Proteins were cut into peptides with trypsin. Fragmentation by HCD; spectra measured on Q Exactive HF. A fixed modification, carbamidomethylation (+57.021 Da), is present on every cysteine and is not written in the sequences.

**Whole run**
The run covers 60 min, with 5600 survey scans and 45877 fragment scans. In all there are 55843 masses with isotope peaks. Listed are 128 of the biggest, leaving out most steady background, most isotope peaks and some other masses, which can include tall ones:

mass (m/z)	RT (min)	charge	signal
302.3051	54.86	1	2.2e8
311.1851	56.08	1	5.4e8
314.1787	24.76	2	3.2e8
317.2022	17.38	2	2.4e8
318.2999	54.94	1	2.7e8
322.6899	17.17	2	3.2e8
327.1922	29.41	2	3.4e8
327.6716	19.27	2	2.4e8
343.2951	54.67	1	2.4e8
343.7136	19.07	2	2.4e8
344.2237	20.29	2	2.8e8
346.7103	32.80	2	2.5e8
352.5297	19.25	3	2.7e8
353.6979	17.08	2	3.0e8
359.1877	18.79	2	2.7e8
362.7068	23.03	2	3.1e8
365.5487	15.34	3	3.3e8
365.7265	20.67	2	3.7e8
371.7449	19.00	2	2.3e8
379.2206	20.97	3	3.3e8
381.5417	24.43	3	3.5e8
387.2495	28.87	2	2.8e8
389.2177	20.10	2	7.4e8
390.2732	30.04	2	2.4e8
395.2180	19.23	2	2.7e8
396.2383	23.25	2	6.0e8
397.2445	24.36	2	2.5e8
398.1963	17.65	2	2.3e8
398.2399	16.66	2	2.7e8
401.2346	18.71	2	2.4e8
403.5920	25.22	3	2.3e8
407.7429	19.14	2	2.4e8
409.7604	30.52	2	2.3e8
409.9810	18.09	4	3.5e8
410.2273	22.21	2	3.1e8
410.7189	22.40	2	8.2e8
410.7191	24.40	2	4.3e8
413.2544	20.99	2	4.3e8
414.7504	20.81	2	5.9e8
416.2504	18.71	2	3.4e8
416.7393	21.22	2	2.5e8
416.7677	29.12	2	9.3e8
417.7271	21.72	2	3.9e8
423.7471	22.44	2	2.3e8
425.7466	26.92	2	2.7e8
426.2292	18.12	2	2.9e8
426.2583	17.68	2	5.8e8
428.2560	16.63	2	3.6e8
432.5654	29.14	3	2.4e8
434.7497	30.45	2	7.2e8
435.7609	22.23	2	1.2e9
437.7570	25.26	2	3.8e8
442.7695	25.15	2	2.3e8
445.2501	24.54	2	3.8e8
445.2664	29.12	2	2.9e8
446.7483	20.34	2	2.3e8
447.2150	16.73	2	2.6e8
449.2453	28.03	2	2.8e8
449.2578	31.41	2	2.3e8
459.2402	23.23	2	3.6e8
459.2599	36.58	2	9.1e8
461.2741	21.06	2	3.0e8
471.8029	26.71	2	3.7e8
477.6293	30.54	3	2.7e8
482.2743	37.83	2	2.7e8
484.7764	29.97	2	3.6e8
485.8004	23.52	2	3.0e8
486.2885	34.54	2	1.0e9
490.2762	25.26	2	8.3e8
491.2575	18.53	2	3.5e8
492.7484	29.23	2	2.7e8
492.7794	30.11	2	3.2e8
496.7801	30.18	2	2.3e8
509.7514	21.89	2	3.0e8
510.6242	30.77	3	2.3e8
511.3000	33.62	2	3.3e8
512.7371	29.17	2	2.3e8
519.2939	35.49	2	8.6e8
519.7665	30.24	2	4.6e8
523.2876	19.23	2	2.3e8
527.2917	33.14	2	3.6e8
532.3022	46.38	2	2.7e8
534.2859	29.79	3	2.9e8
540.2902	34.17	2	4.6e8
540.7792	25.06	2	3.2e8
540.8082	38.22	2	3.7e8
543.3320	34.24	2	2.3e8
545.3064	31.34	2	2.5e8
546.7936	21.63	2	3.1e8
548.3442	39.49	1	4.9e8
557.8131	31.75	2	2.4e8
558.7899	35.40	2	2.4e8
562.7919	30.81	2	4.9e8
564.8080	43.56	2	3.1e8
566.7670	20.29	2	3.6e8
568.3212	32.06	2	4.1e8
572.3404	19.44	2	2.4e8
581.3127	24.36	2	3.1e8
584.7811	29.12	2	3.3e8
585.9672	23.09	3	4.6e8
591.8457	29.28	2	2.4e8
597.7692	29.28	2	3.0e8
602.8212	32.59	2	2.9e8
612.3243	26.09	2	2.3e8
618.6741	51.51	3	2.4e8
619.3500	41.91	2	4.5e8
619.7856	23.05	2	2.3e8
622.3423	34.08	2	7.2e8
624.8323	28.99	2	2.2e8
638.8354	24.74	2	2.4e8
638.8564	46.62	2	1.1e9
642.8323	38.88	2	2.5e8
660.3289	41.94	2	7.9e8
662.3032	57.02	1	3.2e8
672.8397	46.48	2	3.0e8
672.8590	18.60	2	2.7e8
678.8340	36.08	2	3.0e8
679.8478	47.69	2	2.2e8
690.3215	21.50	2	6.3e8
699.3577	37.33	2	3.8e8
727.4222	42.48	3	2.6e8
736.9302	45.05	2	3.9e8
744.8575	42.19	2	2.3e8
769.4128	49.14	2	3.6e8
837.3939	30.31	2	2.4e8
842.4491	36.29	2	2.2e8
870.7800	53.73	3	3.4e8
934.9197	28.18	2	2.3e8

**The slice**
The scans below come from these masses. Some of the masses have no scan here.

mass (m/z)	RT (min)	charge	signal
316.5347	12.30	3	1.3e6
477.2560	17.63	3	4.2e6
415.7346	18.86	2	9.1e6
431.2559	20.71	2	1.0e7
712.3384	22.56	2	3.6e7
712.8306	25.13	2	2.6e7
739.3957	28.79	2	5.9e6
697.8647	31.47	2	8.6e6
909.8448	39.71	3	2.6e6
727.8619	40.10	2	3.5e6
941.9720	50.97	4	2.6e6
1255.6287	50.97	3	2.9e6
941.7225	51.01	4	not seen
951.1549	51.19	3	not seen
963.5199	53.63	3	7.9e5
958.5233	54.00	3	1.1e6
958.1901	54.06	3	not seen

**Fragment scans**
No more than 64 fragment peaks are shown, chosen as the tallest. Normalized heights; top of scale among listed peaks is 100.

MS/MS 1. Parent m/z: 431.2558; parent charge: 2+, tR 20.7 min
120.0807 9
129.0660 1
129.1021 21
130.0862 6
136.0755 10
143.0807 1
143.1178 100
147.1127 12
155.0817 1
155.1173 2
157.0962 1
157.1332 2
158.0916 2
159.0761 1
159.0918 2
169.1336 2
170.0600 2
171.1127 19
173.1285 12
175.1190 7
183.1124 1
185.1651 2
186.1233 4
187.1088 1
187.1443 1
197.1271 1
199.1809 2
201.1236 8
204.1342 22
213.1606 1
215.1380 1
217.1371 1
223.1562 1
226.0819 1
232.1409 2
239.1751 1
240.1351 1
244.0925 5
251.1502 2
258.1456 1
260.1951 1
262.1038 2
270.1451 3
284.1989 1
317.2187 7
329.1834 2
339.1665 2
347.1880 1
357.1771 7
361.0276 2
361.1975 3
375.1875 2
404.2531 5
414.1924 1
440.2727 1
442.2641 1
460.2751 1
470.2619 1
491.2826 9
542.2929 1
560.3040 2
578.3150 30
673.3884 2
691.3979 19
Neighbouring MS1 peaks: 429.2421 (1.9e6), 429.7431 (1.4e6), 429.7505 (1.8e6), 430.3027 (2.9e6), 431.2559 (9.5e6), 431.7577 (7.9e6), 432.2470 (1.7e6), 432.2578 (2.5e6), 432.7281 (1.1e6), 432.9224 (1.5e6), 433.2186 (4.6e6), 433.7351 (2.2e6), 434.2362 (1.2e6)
Assigned peaks: 147.1127 [y1 +K], 204.1342 [y2 +G], 317.2187 [y3 +I], 404.2531 [y4 +S], 491.2826 [y5 +S], 578.3150 [y6 +S], 691.3979 [y7 +I], 171.1127 [b2 +GI], 284.1989 [b3 +I], 129.1021 [y1-H2O], 130.0862 [y1-NH3], 186.1233 [y2-H2O], 187.1088 [y2-NH3], 560.3040 [y6-H2O], 673.3884 [y7-H2O], 143.1178 [a2], 173.1285 [int IS-CO], 183.1124 [int IS-H2O], 201.1236 [int IS], 240.1351 [int SIG-H2O], 244.0925 [int SSS-H2O], 258.1456 [int SIG], 262.1038 [int SSS], 375.1875 [int ISSS]
Likeliest peptide: GIISSSIGK (99%)

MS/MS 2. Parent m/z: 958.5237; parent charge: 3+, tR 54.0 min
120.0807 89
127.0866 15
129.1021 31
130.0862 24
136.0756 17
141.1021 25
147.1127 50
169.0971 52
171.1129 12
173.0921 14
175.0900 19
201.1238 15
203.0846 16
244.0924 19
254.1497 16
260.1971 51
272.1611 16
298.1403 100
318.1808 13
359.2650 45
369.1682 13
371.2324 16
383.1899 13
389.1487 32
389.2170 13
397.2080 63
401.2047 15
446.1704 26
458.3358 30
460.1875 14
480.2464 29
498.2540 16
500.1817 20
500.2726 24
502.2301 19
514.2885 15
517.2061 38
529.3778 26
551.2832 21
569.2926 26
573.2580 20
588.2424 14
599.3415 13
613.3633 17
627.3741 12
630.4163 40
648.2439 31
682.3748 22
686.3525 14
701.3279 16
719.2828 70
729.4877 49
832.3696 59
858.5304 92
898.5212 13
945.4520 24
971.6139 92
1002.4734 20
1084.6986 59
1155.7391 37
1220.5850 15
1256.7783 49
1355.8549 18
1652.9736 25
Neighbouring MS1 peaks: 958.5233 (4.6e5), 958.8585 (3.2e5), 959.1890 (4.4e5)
Assigned peaks: 147.1127 [y1 +K], 260.1971 [y2 +L], 359.2650 [y3 +V], 458.3358 [y4 +V], 630.4163 [y6 +TA], 729.4877 [y7 +V], 858.5304 [y8 +E], 971.6139 [y9 +L], 1084.6986 [y10 +L], 1155.7391 [y11 +A], 1256.7783 [y12 +T], 1355.8549 [y13 +V], 1652.9736 [y16 +PAE], 203.0846 [b2 +AM], 446.1704 [b4 +QD], 517.2061 [b5 +A], 648.2439 [b6 +M], 719.2828 [b7 +A], 832.3696 [b8 +I], 945.4520 [b9 +I], 1002.4734 [b10 +G], 1220.5850 [b12 +FA], 129.1021 [y1-H2O], 130.0862 [y1-NH3], 500.1817 [b5-NH3], 175.0900 [a2], 141.1021 [int AP-CO], 169.0971 [int AP], 171.1129 [int IG], 173.0921 [int TA], 201.1238 [int VT], 244.0924 [int QD], 254.1497 [int VTA-H2O], 272.1611 [int VTA], 298.1403 [int PAE], 318.1808 [int IGF], 389.1487 [int DAMA], 389.2170 [int IGFA], 397.2080 [int PAEV], 401.2047 [int AEVT], 498.2540 [int PAEVT], 569.2926 [int PAEVTA], 120.0807 [immonium F]
Likeliest peptide: AMQDAMAIIGFAPAEVTALLEVTAVVLK with an M+1 precursor (99%)

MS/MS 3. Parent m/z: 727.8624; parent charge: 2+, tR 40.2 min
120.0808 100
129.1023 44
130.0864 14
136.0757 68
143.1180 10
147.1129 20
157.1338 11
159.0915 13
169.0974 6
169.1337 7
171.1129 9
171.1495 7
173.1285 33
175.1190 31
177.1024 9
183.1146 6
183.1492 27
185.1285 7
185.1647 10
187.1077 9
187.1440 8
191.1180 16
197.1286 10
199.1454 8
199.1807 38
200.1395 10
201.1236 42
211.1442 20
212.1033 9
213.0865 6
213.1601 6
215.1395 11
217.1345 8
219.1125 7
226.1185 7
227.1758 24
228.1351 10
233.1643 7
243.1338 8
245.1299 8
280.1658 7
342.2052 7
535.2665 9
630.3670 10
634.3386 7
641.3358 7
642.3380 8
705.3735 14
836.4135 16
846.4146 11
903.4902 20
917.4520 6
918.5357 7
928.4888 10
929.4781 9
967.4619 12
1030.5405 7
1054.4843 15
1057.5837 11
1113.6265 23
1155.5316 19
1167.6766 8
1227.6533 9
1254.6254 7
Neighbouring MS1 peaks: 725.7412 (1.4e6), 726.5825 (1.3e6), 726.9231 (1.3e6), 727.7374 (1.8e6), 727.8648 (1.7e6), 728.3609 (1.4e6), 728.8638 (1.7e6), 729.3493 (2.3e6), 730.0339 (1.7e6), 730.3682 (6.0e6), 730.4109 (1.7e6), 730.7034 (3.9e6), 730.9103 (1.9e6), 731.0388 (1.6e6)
Assigned peaks: 175.1190 [y1 +R], 535.2665 [y4 +TMQ], 634.3386 [y5 +V], 705.3735 [y6 +A], 836.4135 [y7 +M], 967.4619 [y8 +M], 1054.4843 [y9 +S], 1155.5316 [y10 +T], 201.1236 [b2 +SL], 183.1146 [b2-H2O], 173.1285 [a2]
Likeliest peptide: SLVTSMMAVTMQR (99%)

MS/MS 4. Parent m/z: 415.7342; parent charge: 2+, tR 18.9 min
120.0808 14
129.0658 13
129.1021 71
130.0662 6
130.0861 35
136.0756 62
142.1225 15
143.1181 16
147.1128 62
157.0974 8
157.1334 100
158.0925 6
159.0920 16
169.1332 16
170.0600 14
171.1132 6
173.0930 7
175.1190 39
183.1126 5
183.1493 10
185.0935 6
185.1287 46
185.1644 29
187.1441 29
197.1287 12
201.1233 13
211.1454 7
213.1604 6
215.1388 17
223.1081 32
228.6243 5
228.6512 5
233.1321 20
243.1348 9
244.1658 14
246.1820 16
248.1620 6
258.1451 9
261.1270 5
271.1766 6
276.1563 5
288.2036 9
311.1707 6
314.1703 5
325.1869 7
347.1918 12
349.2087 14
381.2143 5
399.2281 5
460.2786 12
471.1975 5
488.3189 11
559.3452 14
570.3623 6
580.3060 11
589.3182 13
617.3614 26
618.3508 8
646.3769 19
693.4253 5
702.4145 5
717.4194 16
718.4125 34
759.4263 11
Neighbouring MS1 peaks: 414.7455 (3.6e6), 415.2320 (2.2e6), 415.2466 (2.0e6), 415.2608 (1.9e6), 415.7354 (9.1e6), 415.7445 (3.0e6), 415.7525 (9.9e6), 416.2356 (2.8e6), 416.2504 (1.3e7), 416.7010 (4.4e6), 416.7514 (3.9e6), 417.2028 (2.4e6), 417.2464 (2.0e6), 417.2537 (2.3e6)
Assigned peaks: 147.1128 [y1 +K], 276.1563 [y2 +E], 347.1918 [y3 +A], 460.2786 [y4 +I], 589.3182 [y5 +E], 702.4145 [y6 +L], 759.4263 [y7 +G], 129.0658 [b2 +AG], 129.1021 [y1-H2O], 130.0861 [y1-NH3], 258.1451 [y2-H2O]
Likeliest peptide: AGLEIAEK (99%)

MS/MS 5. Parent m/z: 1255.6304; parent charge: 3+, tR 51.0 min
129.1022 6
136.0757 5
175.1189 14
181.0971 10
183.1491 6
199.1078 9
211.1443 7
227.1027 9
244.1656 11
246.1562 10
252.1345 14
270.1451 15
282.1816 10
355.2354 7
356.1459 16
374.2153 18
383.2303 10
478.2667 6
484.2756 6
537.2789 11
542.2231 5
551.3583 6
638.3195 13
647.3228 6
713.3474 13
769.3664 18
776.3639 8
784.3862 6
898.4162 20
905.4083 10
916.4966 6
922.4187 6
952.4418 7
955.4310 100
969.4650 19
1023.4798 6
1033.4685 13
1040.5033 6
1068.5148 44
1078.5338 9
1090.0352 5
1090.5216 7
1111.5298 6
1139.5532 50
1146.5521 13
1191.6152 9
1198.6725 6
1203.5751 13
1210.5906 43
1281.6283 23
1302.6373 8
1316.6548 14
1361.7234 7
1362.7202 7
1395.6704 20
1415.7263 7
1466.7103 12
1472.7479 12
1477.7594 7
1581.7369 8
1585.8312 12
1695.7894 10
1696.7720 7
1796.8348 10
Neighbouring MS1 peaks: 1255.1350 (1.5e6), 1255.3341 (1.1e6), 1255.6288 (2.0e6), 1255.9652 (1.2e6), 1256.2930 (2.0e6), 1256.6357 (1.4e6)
Assigned peaks: 175.1189 [y1 +R], 246.1562 [y2 +A], 374.2153 [y4 +GA], 537.2789 [y5 +Y], 769.3664 [y7 +MT], 898.4162 [y8 +E], 955.4310 [y9 +G], 1068.5148 [y10 +I], 1139.5532 [y11 +A], 1210.5906 [y12 +A], 1281.6283 [y13 +A], 1395.6704 [y14 +N], 1466.7103 [y15 +A], 1581.7369 [y16 +D], 1695.7894 [y17 +N], 1796.8348 [y18 +T], 1090.0352 [y22²⁺], 551.3583 [b6], 916.4966 [b9 +SMF], 1302.6373 [b12 +EEQ], 1415.7263 [b13 +L], 1472.7479 [b14 +G], 1585.8312 [b15 +I], 129.1022 [a2], 181.0971 [int PT-H2O], 183.1491 [int IP-CO], 199.1078 [int PT], 211.1443 [int IP], 252.1345 [int PTA-H2O], 270.1451 [int PTA], 282.1816 [int PLA], 383.2303 [int IPTA], 484.2756 [int PTALT], 647.3228 [int PLASMF], 136.0757 [immonium Y]
Likeliest peptide: GVIPLASMFEEQLGIPTALTNDANAAAIGEMTYGAAR with an M+1 precursor (99%)

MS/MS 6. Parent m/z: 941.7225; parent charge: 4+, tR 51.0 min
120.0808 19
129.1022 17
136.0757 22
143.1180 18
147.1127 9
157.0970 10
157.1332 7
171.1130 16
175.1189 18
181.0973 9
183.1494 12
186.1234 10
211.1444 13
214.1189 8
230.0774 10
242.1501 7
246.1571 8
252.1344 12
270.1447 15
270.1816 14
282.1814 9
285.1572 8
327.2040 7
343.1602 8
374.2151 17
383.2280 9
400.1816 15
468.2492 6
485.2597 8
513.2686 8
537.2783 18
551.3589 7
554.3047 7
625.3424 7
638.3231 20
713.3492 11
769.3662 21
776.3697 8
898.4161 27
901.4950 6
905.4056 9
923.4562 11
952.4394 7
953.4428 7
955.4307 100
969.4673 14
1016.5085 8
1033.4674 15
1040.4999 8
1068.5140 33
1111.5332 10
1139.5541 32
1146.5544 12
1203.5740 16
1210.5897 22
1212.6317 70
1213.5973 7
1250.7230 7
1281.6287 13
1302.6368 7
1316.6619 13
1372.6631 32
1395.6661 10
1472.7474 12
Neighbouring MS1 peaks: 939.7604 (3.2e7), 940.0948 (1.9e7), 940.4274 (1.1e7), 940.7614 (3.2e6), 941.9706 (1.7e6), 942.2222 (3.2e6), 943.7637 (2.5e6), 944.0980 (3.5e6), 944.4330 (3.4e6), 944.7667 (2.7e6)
Assigned peaks: 175.1189 [y1 +R], 246.1571 [y2 +A], 374.2151 [y4 +GA], 537.2783 [y5 +Y], 638.3231 [y6 +T], 769.3662 [y7 +M], 898.4161 [y8 +E], 955.4307 [y9 +G], 1068.5140 [y10 +I], 1139.5541 [y11 +A], 1210.5897 [y12 +A], 1281.6287 [y13 +A], 1395.6661 [y14 +N], 157.0970 [b2 +GV], 270.1816 [b3 +I], 551.3589 [b6 +PLA], 1302.6368 [b12], 1472.7474 [b14 +LG], 129.1022 [a2], 143.1180 [int LG-CO], 171.1130 [int LG], 183.1494 [int IP-CO], 211.1444 [int IP], 214.1189 [int AAA], 230.0774 [int ND], 242.1501 [int QL], 252.1344 [int PTA-H2O], 270.1447 [int PTA], 282.1814 [int PLA], 327.2040 [int AAAI], 383.2280 [int IPTA], 120.0808 [immonium F], 136.0757 [immonium Y]
Likeliest peptide: GVIPLASMFEEQLGIPTALTNDANAAAIGEMTYGAAR (99%)

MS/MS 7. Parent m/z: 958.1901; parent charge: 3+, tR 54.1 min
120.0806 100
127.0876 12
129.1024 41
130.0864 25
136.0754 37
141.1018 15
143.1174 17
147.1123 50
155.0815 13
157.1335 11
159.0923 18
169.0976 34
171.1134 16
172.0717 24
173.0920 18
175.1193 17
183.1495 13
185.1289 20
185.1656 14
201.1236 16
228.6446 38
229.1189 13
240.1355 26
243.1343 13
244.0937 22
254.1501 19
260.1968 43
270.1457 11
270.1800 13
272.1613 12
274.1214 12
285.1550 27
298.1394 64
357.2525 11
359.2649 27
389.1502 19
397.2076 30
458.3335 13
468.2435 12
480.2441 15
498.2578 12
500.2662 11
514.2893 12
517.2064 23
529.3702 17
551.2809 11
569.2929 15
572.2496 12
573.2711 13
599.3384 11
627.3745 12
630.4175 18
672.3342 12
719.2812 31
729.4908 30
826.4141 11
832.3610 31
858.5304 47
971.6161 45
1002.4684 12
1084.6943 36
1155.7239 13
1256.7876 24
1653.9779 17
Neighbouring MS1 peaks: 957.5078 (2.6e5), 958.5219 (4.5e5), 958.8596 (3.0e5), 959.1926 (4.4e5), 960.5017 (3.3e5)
Assigned peaks: 147.1123 [y1 +K], 260.1968 [y2 +L], 359.2649 [y3 +V], 458.3335 [y4 +V], 529.3702 [y5 +A], 630.4175 [y6 +T], 729.4908 [y7 +V], 858.5304 [y8 +E], 971.6161 [y9 +L], 1084.6943 [y10 +L], 1155.7239 [y11 +A], 1256.7876 [y12 +T], 517.2064 [b5], 719.2812 [b7 +MA], 832.3610 [b8 +I], 1002.4684 [b10 +IG], 129.1024 [y1-H2O], 130.0864 [y1-NH3], 141.1018 [int AP-CO], 143.1174 [int IG-CO], 155.0815 [int TA-H2O], 157.1335 [int AI-CO], 169.0976 [int AP], 171.1134 [int IG], 173.0920 [int TA], 185.1289 [int AI], 201.1236 [int VT], 229.1189 [int EV], 240.1355 [int APA], 243.1343 [int LE], 244.0937 [int QD], 254.1501 [int VTA-H2O], 270.1800 [int AVV], 272.1613 [int VTA], 274.1214 [int AMA], 298.1394 [int PAE], 389.1502 [int DAMA], 397.2076 [int PAEV], 498.2578 [int PAEVT], 569.2929 [int PAEVTA], 120.0806 [immonium F]
Likeliest peptide: AMQDAMAIIGFAPAEVTALLEVTAVVLK (99%)

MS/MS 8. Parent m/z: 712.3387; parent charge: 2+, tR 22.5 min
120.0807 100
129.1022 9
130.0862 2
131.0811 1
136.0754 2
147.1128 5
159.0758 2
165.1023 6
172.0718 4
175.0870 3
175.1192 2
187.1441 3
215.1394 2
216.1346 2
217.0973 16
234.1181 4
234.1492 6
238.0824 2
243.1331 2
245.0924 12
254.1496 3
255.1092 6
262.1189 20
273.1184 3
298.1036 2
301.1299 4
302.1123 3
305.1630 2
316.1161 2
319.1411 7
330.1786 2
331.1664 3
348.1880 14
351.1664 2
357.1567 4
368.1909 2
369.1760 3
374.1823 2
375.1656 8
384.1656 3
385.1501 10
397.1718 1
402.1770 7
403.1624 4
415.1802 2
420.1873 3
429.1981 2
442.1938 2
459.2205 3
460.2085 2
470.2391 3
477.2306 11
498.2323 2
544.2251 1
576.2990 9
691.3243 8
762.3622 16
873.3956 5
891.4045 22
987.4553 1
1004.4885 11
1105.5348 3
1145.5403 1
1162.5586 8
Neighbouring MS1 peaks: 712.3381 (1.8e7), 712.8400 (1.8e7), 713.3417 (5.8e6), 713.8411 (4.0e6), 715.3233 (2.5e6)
Assigned peaks: 147.1128 [y1 +K], 348.1880 [y3 +NS], 477.2306 [y4 +E], 576.2990 [y5 +V], 691.3243 [y6 +D], 762.3622 [y7 +A], 891.4045 [y8 +E], 1004.4885 [y9 +I], 1105.5348 [y10 +T], 1162.5586 [y11 +G], 262.1189 [b2 +FN], 319.1411 [b3 +G], 420.1873 [b4 +T], 129.1022 [y1-H2O], 130.0862 [y1-NH3], 216.1346 [y2-H2O], 330.1786 [y3-H2O], 459.2205 [y4-H2O], 460.2085 [y4-NH3], 873.3956 [y8-H2O], 987.4553 [y9-NH3], 1145.5403 [y11-NH3], 245.0924 [b2-NH3], 301.1299 [b3-H2O], 302.1123 [b3-NH3], 402.1770 [b4-H2O], 403.1624 [b4-NH3], 131.0811 [int GT-CO], 159.0758 [int GT], 172.0718 [int NG], 187.1441 [int TI-CO], 215.1394 [int TI], 243.1331 [int IE], 255.1092 [int NGT-H2O], 273.1184 [int NGT], 298.1036 [int EAD-H2O], 316.1161 [int EAD], 415.1802 [int EADV], 429.1981 [int IEAD], 120.0807 [immonium F]
Likeliest peptide: FNGTIEADVENSK (99%)

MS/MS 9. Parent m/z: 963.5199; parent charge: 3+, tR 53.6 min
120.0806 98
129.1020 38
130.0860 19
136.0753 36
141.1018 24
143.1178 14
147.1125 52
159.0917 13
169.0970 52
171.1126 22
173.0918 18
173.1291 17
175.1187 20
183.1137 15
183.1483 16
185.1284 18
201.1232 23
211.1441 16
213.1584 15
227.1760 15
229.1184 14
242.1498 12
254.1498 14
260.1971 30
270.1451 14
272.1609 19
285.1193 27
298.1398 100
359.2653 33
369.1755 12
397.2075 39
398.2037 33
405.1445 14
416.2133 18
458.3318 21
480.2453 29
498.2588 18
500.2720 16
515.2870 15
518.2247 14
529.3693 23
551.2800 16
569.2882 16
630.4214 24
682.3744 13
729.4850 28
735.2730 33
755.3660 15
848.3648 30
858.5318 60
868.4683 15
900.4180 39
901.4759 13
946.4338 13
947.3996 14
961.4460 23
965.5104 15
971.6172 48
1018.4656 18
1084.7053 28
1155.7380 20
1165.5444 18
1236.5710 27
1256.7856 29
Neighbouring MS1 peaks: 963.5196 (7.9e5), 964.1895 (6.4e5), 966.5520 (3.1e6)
Compared with scan 7, the neutral mass is about 15.99 Da heavier. Shared peaks include scan 7's y5, y6, y7, y8, y9, y10, y11 and y12. Moved by the same mass: scan 7's b7 to 735.2730, b8 to 848.3648, b10 to 1018.4656.
Assigned peaks: 147.1125 [y1 +K], 260.1971 [y2 +L], 359.2653 [y3 +V], 458.3318 [y4 +V], 529.3693 [y5 +A], 630.4214 [y6 +T], 729.4850 [y7 +V], 858.5318 [y8 +E], 971.6172 [y9 +L], 1084.7053 [y10 +L], 1155.7380 [y11 +A], 1256.7856 [y12 +T], 735.2730 [b7], 848.3648 [b8 +I], 961.4460 [b9 +I], 1018.4656 [b10 +G], 1165.5444 [b11 +F], 1236.5710 [b12 +A], 129.1020 [y1-H2O], 130.0860 [y1-NH3], 141.1018 [int AP-CO], 143.1178 [int IG-CO], 169.0970 [int AP], 171.1126 [int IG], 173.0918 [int TA], 173.1291 [int VT-CO], 183.1137 [int VT-H2O], 185.1284 [int AI], 201.1232 [int VT], 213.1584 [int VL], 227.1760 [int II], 229.1184 [int EV], 254.1498 [int VTA-H2O], 272.1609 [int VTA], 298.1398 [int PAE], 369.1755 [int APAE], 397.2075 [int PAEV], 405.1445 [int DAM[+15.9949]A], 498.2588 [int PAEVT], 120.0806 [immonium F]
Likeliest peptide: AMQDAM[+15.9949]AIIGFAPAEVTALLEVTAVVLK (75%); else AM[+15.9949]QDAMAIIGFAPAEVTALLEVTAVVLK (25%)

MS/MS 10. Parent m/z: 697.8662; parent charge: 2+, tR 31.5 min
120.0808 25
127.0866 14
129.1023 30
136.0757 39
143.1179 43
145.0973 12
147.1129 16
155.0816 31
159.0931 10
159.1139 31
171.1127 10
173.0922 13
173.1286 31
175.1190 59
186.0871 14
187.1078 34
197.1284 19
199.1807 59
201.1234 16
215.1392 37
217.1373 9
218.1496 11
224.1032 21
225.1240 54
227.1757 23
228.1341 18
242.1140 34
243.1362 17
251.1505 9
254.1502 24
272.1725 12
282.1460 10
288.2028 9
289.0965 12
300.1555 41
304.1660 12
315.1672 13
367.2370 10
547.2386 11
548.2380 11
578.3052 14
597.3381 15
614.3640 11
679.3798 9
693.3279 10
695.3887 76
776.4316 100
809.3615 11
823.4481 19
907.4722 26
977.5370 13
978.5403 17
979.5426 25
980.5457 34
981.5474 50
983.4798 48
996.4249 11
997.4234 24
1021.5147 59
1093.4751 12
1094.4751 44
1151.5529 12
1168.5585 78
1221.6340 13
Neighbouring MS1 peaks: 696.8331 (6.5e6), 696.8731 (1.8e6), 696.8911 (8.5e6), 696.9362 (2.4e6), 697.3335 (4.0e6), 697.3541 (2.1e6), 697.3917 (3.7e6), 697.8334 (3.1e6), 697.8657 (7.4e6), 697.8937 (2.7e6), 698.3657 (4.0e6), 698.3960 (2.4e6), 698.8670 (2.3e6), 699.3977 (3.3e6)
Assigned peaks: 175.1190 [y1 +R], 288.2028 [y2 +I], 695.3887 [y5 +PYF], 823.4481 [y6 +Q], 983.4798 [y7 +C], 1168.5585 [y9 +GQ], 227.1757 [b2 +IL], 199.1807 [a2], 120.0808 [immonium F], 136.0757 [immonium Y]
Likeliest peptide: ILGQCQPYFIR (99%)
Apparently also in the isolation window: SVLPGMDDAANFR/2 at m/z 696.83, with 187.1078 [b2], 578.3052 [y5], 693.3279 [y6], 996.4249 [y9], 1093.4751 [y10]

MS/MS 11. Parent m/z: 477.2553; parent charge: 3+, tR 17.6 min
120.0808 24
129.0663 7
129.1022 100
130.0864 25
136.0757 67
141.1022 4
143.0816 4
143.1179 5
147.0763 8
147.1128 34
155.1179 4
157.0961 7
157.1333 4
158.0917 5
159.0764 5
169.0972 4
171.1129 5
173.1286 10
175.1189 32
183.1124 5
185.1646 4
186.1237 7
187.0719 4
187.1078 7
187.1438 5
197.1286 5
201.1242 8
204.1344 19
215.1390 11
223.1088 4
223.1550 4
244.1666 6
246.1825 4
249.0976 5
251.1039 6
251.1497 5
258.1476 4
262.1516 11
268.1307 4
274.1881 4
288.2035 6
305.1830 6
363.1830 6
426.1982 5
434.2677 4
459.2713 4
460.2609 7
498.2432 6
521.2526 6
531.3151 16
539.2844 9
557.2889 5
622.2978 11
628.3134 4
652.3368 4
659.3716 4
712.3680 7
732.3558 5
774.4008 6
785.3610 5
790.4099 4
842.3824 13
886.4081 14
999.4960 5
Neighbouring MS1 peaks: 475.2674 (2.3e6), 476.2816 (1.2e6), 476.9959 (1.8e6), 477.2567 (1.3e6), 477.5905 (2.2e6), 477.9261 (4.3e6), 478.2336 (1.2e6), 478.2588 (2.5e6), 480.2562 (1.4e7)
Assigned peaks: 147.1128 [y1 +K], 246.1825 [y2 +V], 434.2677 [y4 +ST], 531.3151 [y5 +P], 659.3716 [y7 +GA], 774.4008 [y8 +D], 557.2889 [b5], 129.1022 [y1-H2O], 130.0864 [y1-NH3], 426.1982 [b4-H2O], 539.2844 [b5-H2O]
Likeliest peptide: EAKDLVDGAPSTVK (95%)

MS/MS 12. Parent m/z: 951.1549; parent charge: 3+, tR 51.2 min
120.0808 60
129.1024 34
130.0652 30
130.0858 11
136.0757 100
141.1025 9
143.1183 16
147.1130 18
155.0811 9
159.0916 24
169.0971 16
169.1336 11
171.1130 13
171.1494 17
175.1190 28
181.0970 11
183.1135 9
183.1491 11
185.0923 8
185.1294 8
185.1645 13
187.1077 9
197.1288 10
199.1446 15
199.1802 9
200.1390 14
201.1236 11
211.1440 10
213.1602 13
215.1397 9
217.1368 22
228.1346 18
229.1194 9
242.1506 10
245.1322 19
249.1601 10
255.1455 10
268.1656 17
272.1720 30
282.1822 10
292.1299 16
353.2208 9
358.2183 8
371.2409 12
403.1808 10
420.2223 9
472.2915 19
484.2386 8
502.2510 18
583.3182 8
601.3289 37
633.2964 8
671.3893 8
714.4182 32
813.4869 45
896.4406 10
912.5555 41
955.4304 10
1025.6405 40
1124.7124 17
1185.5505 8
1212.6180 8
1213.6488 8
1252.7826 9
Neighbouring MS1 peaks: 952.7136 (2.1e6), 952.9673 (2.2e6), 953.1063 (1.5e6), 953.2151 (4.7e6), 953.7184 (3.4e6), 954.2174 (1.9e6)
Assigned peaks: 175.1190 [y1 +R], 272.1720 [y2 +P], 371.2409 [y3 +V], 472.2915 [y4 +T], 714.4182 [y6 +LE], 813.4869 [y7 +V], 912.5555 [y8 +V], 1025.6405 [y9 +L], 1124.7124 [y10 +V], 1252.7826 [y11 +Q], 199.1446 [b2 +VV], 502.2510 [b5 +STD], 601.3289 [b6 +V], 255.1455 [y2-NH3], 228.1346 [y4-NH3²⁺], 268.1656 [b3-H2O], 484.2386 [b5-H2O], 583.3182 [b6-H2O], 171.1494 [a2], 169.0971 [int VS-H2O], 169.1336 [int VP-CO], 183.1135 [int TV-H2O], 185.1645 [int VL-CO], 187.1077 [int VS], 197.1288 [int VP], 201.1236 [int TV], 213.1602 [int VL], 292.1299 [int YQ], 136.0757 [immonium Y], 159.0916 [immonium W]
Likeliest peptide: VVSTDVMQN[+0.9840]GDWTYQVLVVLETVPR with an M+2 precursor (80%); else something else (20%)

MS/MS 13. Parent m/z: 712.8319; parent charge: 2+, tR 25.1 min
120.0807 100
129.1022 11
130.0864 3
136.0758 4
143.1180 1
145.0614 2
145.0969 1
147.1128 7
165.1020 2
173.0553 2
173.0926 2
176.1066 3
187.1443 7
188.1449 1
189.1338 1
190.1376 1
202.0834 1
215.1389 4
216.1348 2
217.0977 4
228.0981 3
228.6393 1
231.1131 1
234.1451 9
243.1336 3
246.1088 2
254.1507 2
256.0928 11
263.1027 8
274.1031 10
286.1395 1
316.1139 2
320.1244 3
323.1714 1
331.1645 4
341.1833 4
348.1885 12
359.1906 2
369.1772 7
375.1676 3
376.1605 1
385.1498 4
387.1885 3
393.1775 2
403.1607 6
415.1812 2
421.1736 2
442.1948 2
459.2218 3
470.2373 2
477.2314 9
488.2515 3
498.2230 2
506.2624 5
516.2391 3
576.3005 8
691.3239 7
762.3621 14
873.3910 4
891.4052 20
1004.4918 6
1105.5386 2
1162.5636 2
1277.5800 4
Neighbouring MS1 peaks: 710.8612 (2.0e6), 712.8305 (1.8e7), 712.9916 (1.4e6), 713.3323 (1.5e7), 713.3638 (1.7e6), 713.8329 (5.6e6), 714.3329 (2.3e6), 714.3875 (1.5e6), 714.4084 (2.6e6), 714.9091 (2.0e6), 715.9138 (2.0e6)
Relative to scan 8, the neutral mass is about 0.99 Da heavier. Recurring here: scan 8's y4, y5, y6, y7, y8, y9, y10 and y11. Moved by the same mass: that scan's b2 to 263.1027, b3 to 320.1244, b4 to 421.1736.
Assigned peaks: 147.1128 [y1 +K], 234.1451 [y2 +S], 348.1885 [y3 +N], 477.2314 [y4 +E], 576.3005 [y5 +V], 691.3239 [y6 +D], 762.3621 [y7 +A], 891.4052 [y8 +E], 1004.4918 [y9 +I], 1105.5386 [y10 +T], 1162.5636 [y11 +G], 1277.5800 [y12 +N[+0.9840]], 263.1027 [b2 +FN[+0.9840]], 320.1244 [b3 +G], 421.1736 [b4 +T], 129.1022 [y1-H2O], 130.0864 [y1-NH3], 216.1348 [y2-H2O], 331.1645 [y3-NH3], 459.2218 [y4-H2O], 873.3910 [y8-H2O], 403.1607 [b4-H2O], 393.1775 [a4], 145.0614 [int N[+0.9840]G-CO], 173.0553 [int N[+0.9840]G], 187.1443 [int TI-CO], 202.0834 [int NS], 215.1389 [int TI], 243.1336 [int IE], 256.0928 [int N[+0.9840]GT-H2O], 274.1031 [int N[+0.9840]GT], 286.1395 [int ADV], 316.1139 [int EAD], 387.1885 [int N[+0.9840]GTI], 415.1812 [int EADV], 120.0807 [immonium F]
Likeliest peptide: FN[+0.9840]GTIEADVENSK (99%)

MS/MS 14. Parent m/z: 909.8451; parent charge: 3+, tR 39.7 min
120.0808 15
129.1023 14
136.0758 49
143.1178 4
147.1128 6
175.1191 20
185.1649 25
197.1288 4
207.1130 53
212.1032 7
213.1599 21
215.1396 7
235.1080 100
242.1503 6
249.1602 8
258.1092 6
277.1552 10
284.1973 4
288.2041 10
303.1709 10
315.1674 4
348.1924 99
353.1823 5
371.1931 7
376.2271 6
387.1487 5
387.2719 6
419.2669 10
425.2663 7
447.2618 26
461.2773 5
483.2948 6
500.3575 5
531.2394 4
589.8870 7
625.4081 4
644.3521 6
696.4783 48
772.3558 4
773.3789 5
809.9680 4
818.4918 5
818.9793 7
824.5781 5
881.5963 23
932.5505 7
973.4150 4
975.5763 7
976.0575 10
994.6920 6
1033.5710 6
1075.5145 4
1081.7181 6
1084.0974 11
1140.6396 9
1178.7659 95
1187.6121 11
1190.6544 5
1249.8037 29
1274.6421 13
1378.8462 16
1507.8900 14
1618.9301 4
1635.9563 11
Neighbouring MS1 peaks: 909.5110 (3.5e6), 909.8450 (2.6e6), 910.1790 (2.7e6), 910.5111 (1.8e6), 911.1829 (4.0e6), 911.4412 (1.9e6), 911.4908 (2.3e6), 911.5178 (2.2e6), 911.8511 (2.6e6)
Assigned peaks: 175.1191 [y1 +R], 288.2041 [y2 +L], 387.2719 [y3 +V], 500.3575 [y4 +L], 696.4783 [y6 +PV], 824.5781 [y7 +K], 881.5963 [y8 +G], 1081.7181 [y10 +SL], 1178.7659 [y11 +P], 589.8870 [y11²⁺], 1249.8037 [y12 +A], 625.4081 [y12²⁺], 1378.8462 [y13 +E], 1507.8900 [y14 +E], 1635.9563 [y15 +Q], 235.1080 [b2 +AY], 348.1924 [b3 +L], 447.2618 [b4 +V], 1618.9301 [y15-NH3], 809.9680 [y15-NH3²⁺], 207.1130 [a2], 419.2669 [a4], 185.1649 [int LV-CO], 197.1288 [int PV], 213.1599 [int LV], 215.1396 [int LT], 242.1503 [int IQ], 249.1602 [int YL-CO], 258.1092 [int QE], 277.1552 [int YL], 315.1674 [int SGGI], 353.1823 [int IQE-H2O], 371.1931 [int IQE], 376.2271 [int YLV], 483.2948 [int PSLGK], 136.0758 [immonium Y]
Likeliest peptide: AYLVLTDSGGIQEEAPSLGKPVLVLR with an M+2 precursor (80%); else AYLVLTDSGGIQ[+0.9840]EEAPSLGKPVLVLR with an M+1 precursor (15%)

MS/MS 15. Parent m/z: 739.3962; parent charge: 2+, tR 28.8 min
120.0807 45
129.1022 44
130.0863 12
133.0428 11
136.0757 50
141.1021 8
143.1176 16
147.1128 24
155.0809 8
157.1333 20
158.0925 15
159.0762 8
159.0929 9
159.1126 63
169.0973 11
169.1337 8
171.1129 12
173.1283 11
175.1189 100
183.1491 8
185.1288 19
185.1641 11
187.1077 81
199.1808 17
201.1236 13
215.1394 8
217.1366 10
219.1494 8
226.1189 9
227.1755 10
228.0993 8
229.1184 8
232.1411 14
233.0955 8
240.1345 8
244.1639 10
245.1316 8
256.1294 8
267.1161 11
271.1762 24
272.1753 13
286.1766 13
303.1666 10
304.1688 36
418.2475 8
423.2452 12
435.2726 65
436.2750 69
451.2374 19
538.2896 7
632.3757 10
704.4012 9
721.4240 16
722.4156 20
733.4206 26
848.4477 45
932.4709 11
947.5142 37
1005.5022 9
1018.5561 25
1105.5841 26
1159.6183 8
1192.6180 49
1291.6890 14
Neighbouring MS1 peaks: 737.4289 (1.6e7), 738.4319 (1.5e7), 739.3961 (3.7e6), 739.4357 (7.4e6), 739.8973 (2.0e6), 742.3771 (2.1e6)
Assigned peaks: 175.1189 [y1 +R], 232.1411 [y2 +G], 632.3757 [y6], 733.4206 [y7 +T], 848.4477 [y8 +D], 947.5142 [y9 +V], 1018.5561 [y10 +A], 1105.5841 [y11 +S], 1192.6180 [y12 +S], 1291.6890 [y13 +V], 187.1077 [b2 +SV], 286.1766 [b3 +V], 158.0925 [y1-NH3], 169.0973 [b2-H2O], 159.1126 [a2]
Likeliest peptide: SVVSSAVDTTSLVGR (99%)

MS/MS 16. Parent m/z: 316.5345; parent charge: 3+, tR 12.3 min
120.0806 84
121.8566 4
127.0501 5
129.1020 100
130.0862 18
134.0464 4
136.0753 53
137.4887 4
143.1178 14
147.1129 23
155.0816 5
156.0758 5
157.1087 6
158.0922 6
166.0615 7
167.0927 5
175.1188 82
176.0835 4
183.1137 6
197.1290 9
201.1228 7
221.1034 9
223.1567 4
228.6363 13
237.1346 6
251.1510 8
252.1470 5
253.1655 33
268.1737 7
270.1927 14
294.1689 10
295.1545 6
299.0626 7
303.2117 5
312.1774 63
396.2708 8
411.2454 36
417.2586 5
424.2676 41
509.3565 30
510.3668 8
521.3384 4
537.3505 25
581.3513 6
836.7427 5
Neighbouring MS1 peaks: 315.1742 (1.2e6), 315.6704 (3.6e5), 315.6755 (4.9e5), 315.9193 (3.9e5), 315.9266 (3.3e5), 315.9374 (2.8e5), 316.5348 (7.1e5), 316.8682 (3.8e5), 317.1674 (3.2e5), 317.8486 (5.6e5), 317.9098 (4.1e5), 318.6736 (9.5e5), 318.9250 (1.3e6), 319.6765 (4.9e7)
Assigned peaks: 175.1188 [y1 +R], 312.1774 [y2 +H], 411.2454 [y3 +V], 581.3513 [y5 +GI], 270.1927 [b2 +IR], 424.2676 [b4 +PG], 537.3505 [b5 +I], 157.1087 [y1-H2O], 158.0922 [y1-NH3], 294.1689 [y2-H2O], 295.1545 [y2-NH3], 253.1655 [b2-NH3], 396.2708 [a4], 509.3565 [a5]
Likeliest peptide: IRPGIVHR (99%)

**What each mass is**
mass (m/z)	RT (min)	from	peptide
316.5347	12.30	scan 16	IRPGIVHR
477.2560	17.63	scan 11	EAKDLVDGAPSTVK
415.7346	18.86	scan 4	AGLEIAEK
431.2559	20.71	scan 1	GIISSSIGK
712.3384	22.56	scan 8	FNGTIEADVENSK
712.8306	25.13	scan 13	FN[+0.9840]GTIEADVENSK
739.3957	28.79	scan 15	SVVSSAVDTTSLVGR
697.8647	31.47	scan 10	ILGQCQPYFIR
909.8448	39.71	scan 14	AYLVLTDSGGIQEEAPSLGKPVLVLR with an M+2 precursor (uncertain)
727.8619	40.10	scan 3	SLVTSMMAVTMQR
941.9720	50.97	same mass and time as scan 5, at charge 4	GVIPLASMFEEQLGIPTALTNDANAAAIGEMTYGAAR with an M+1 precursor
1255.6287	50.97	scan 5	GVIPLASMFEEQLGIPTALTNDANAAAIGEMTYGAAR with an M+1 precursor
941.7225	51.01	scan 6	GVIPLASMFEEQLGIPTALTNDANAAAIGEMTYGAAR
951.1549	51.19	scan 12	VVSTDVMQN[+0.9840]GDWTYQVLVVLETVPR with an M+2 precursor (uncertain)
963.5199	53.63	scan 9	AMQDAM[+15.9949]AIIGFAPAEVTALLEVTAVVLK (site uncertain)
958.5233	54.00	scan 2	AMQDAMAIIGFAPAEVTALLEVTAVVLK with an M+1 precursor
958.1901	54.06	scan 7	AMQDAMAIIGFAPAEVTALLEVTAVVLK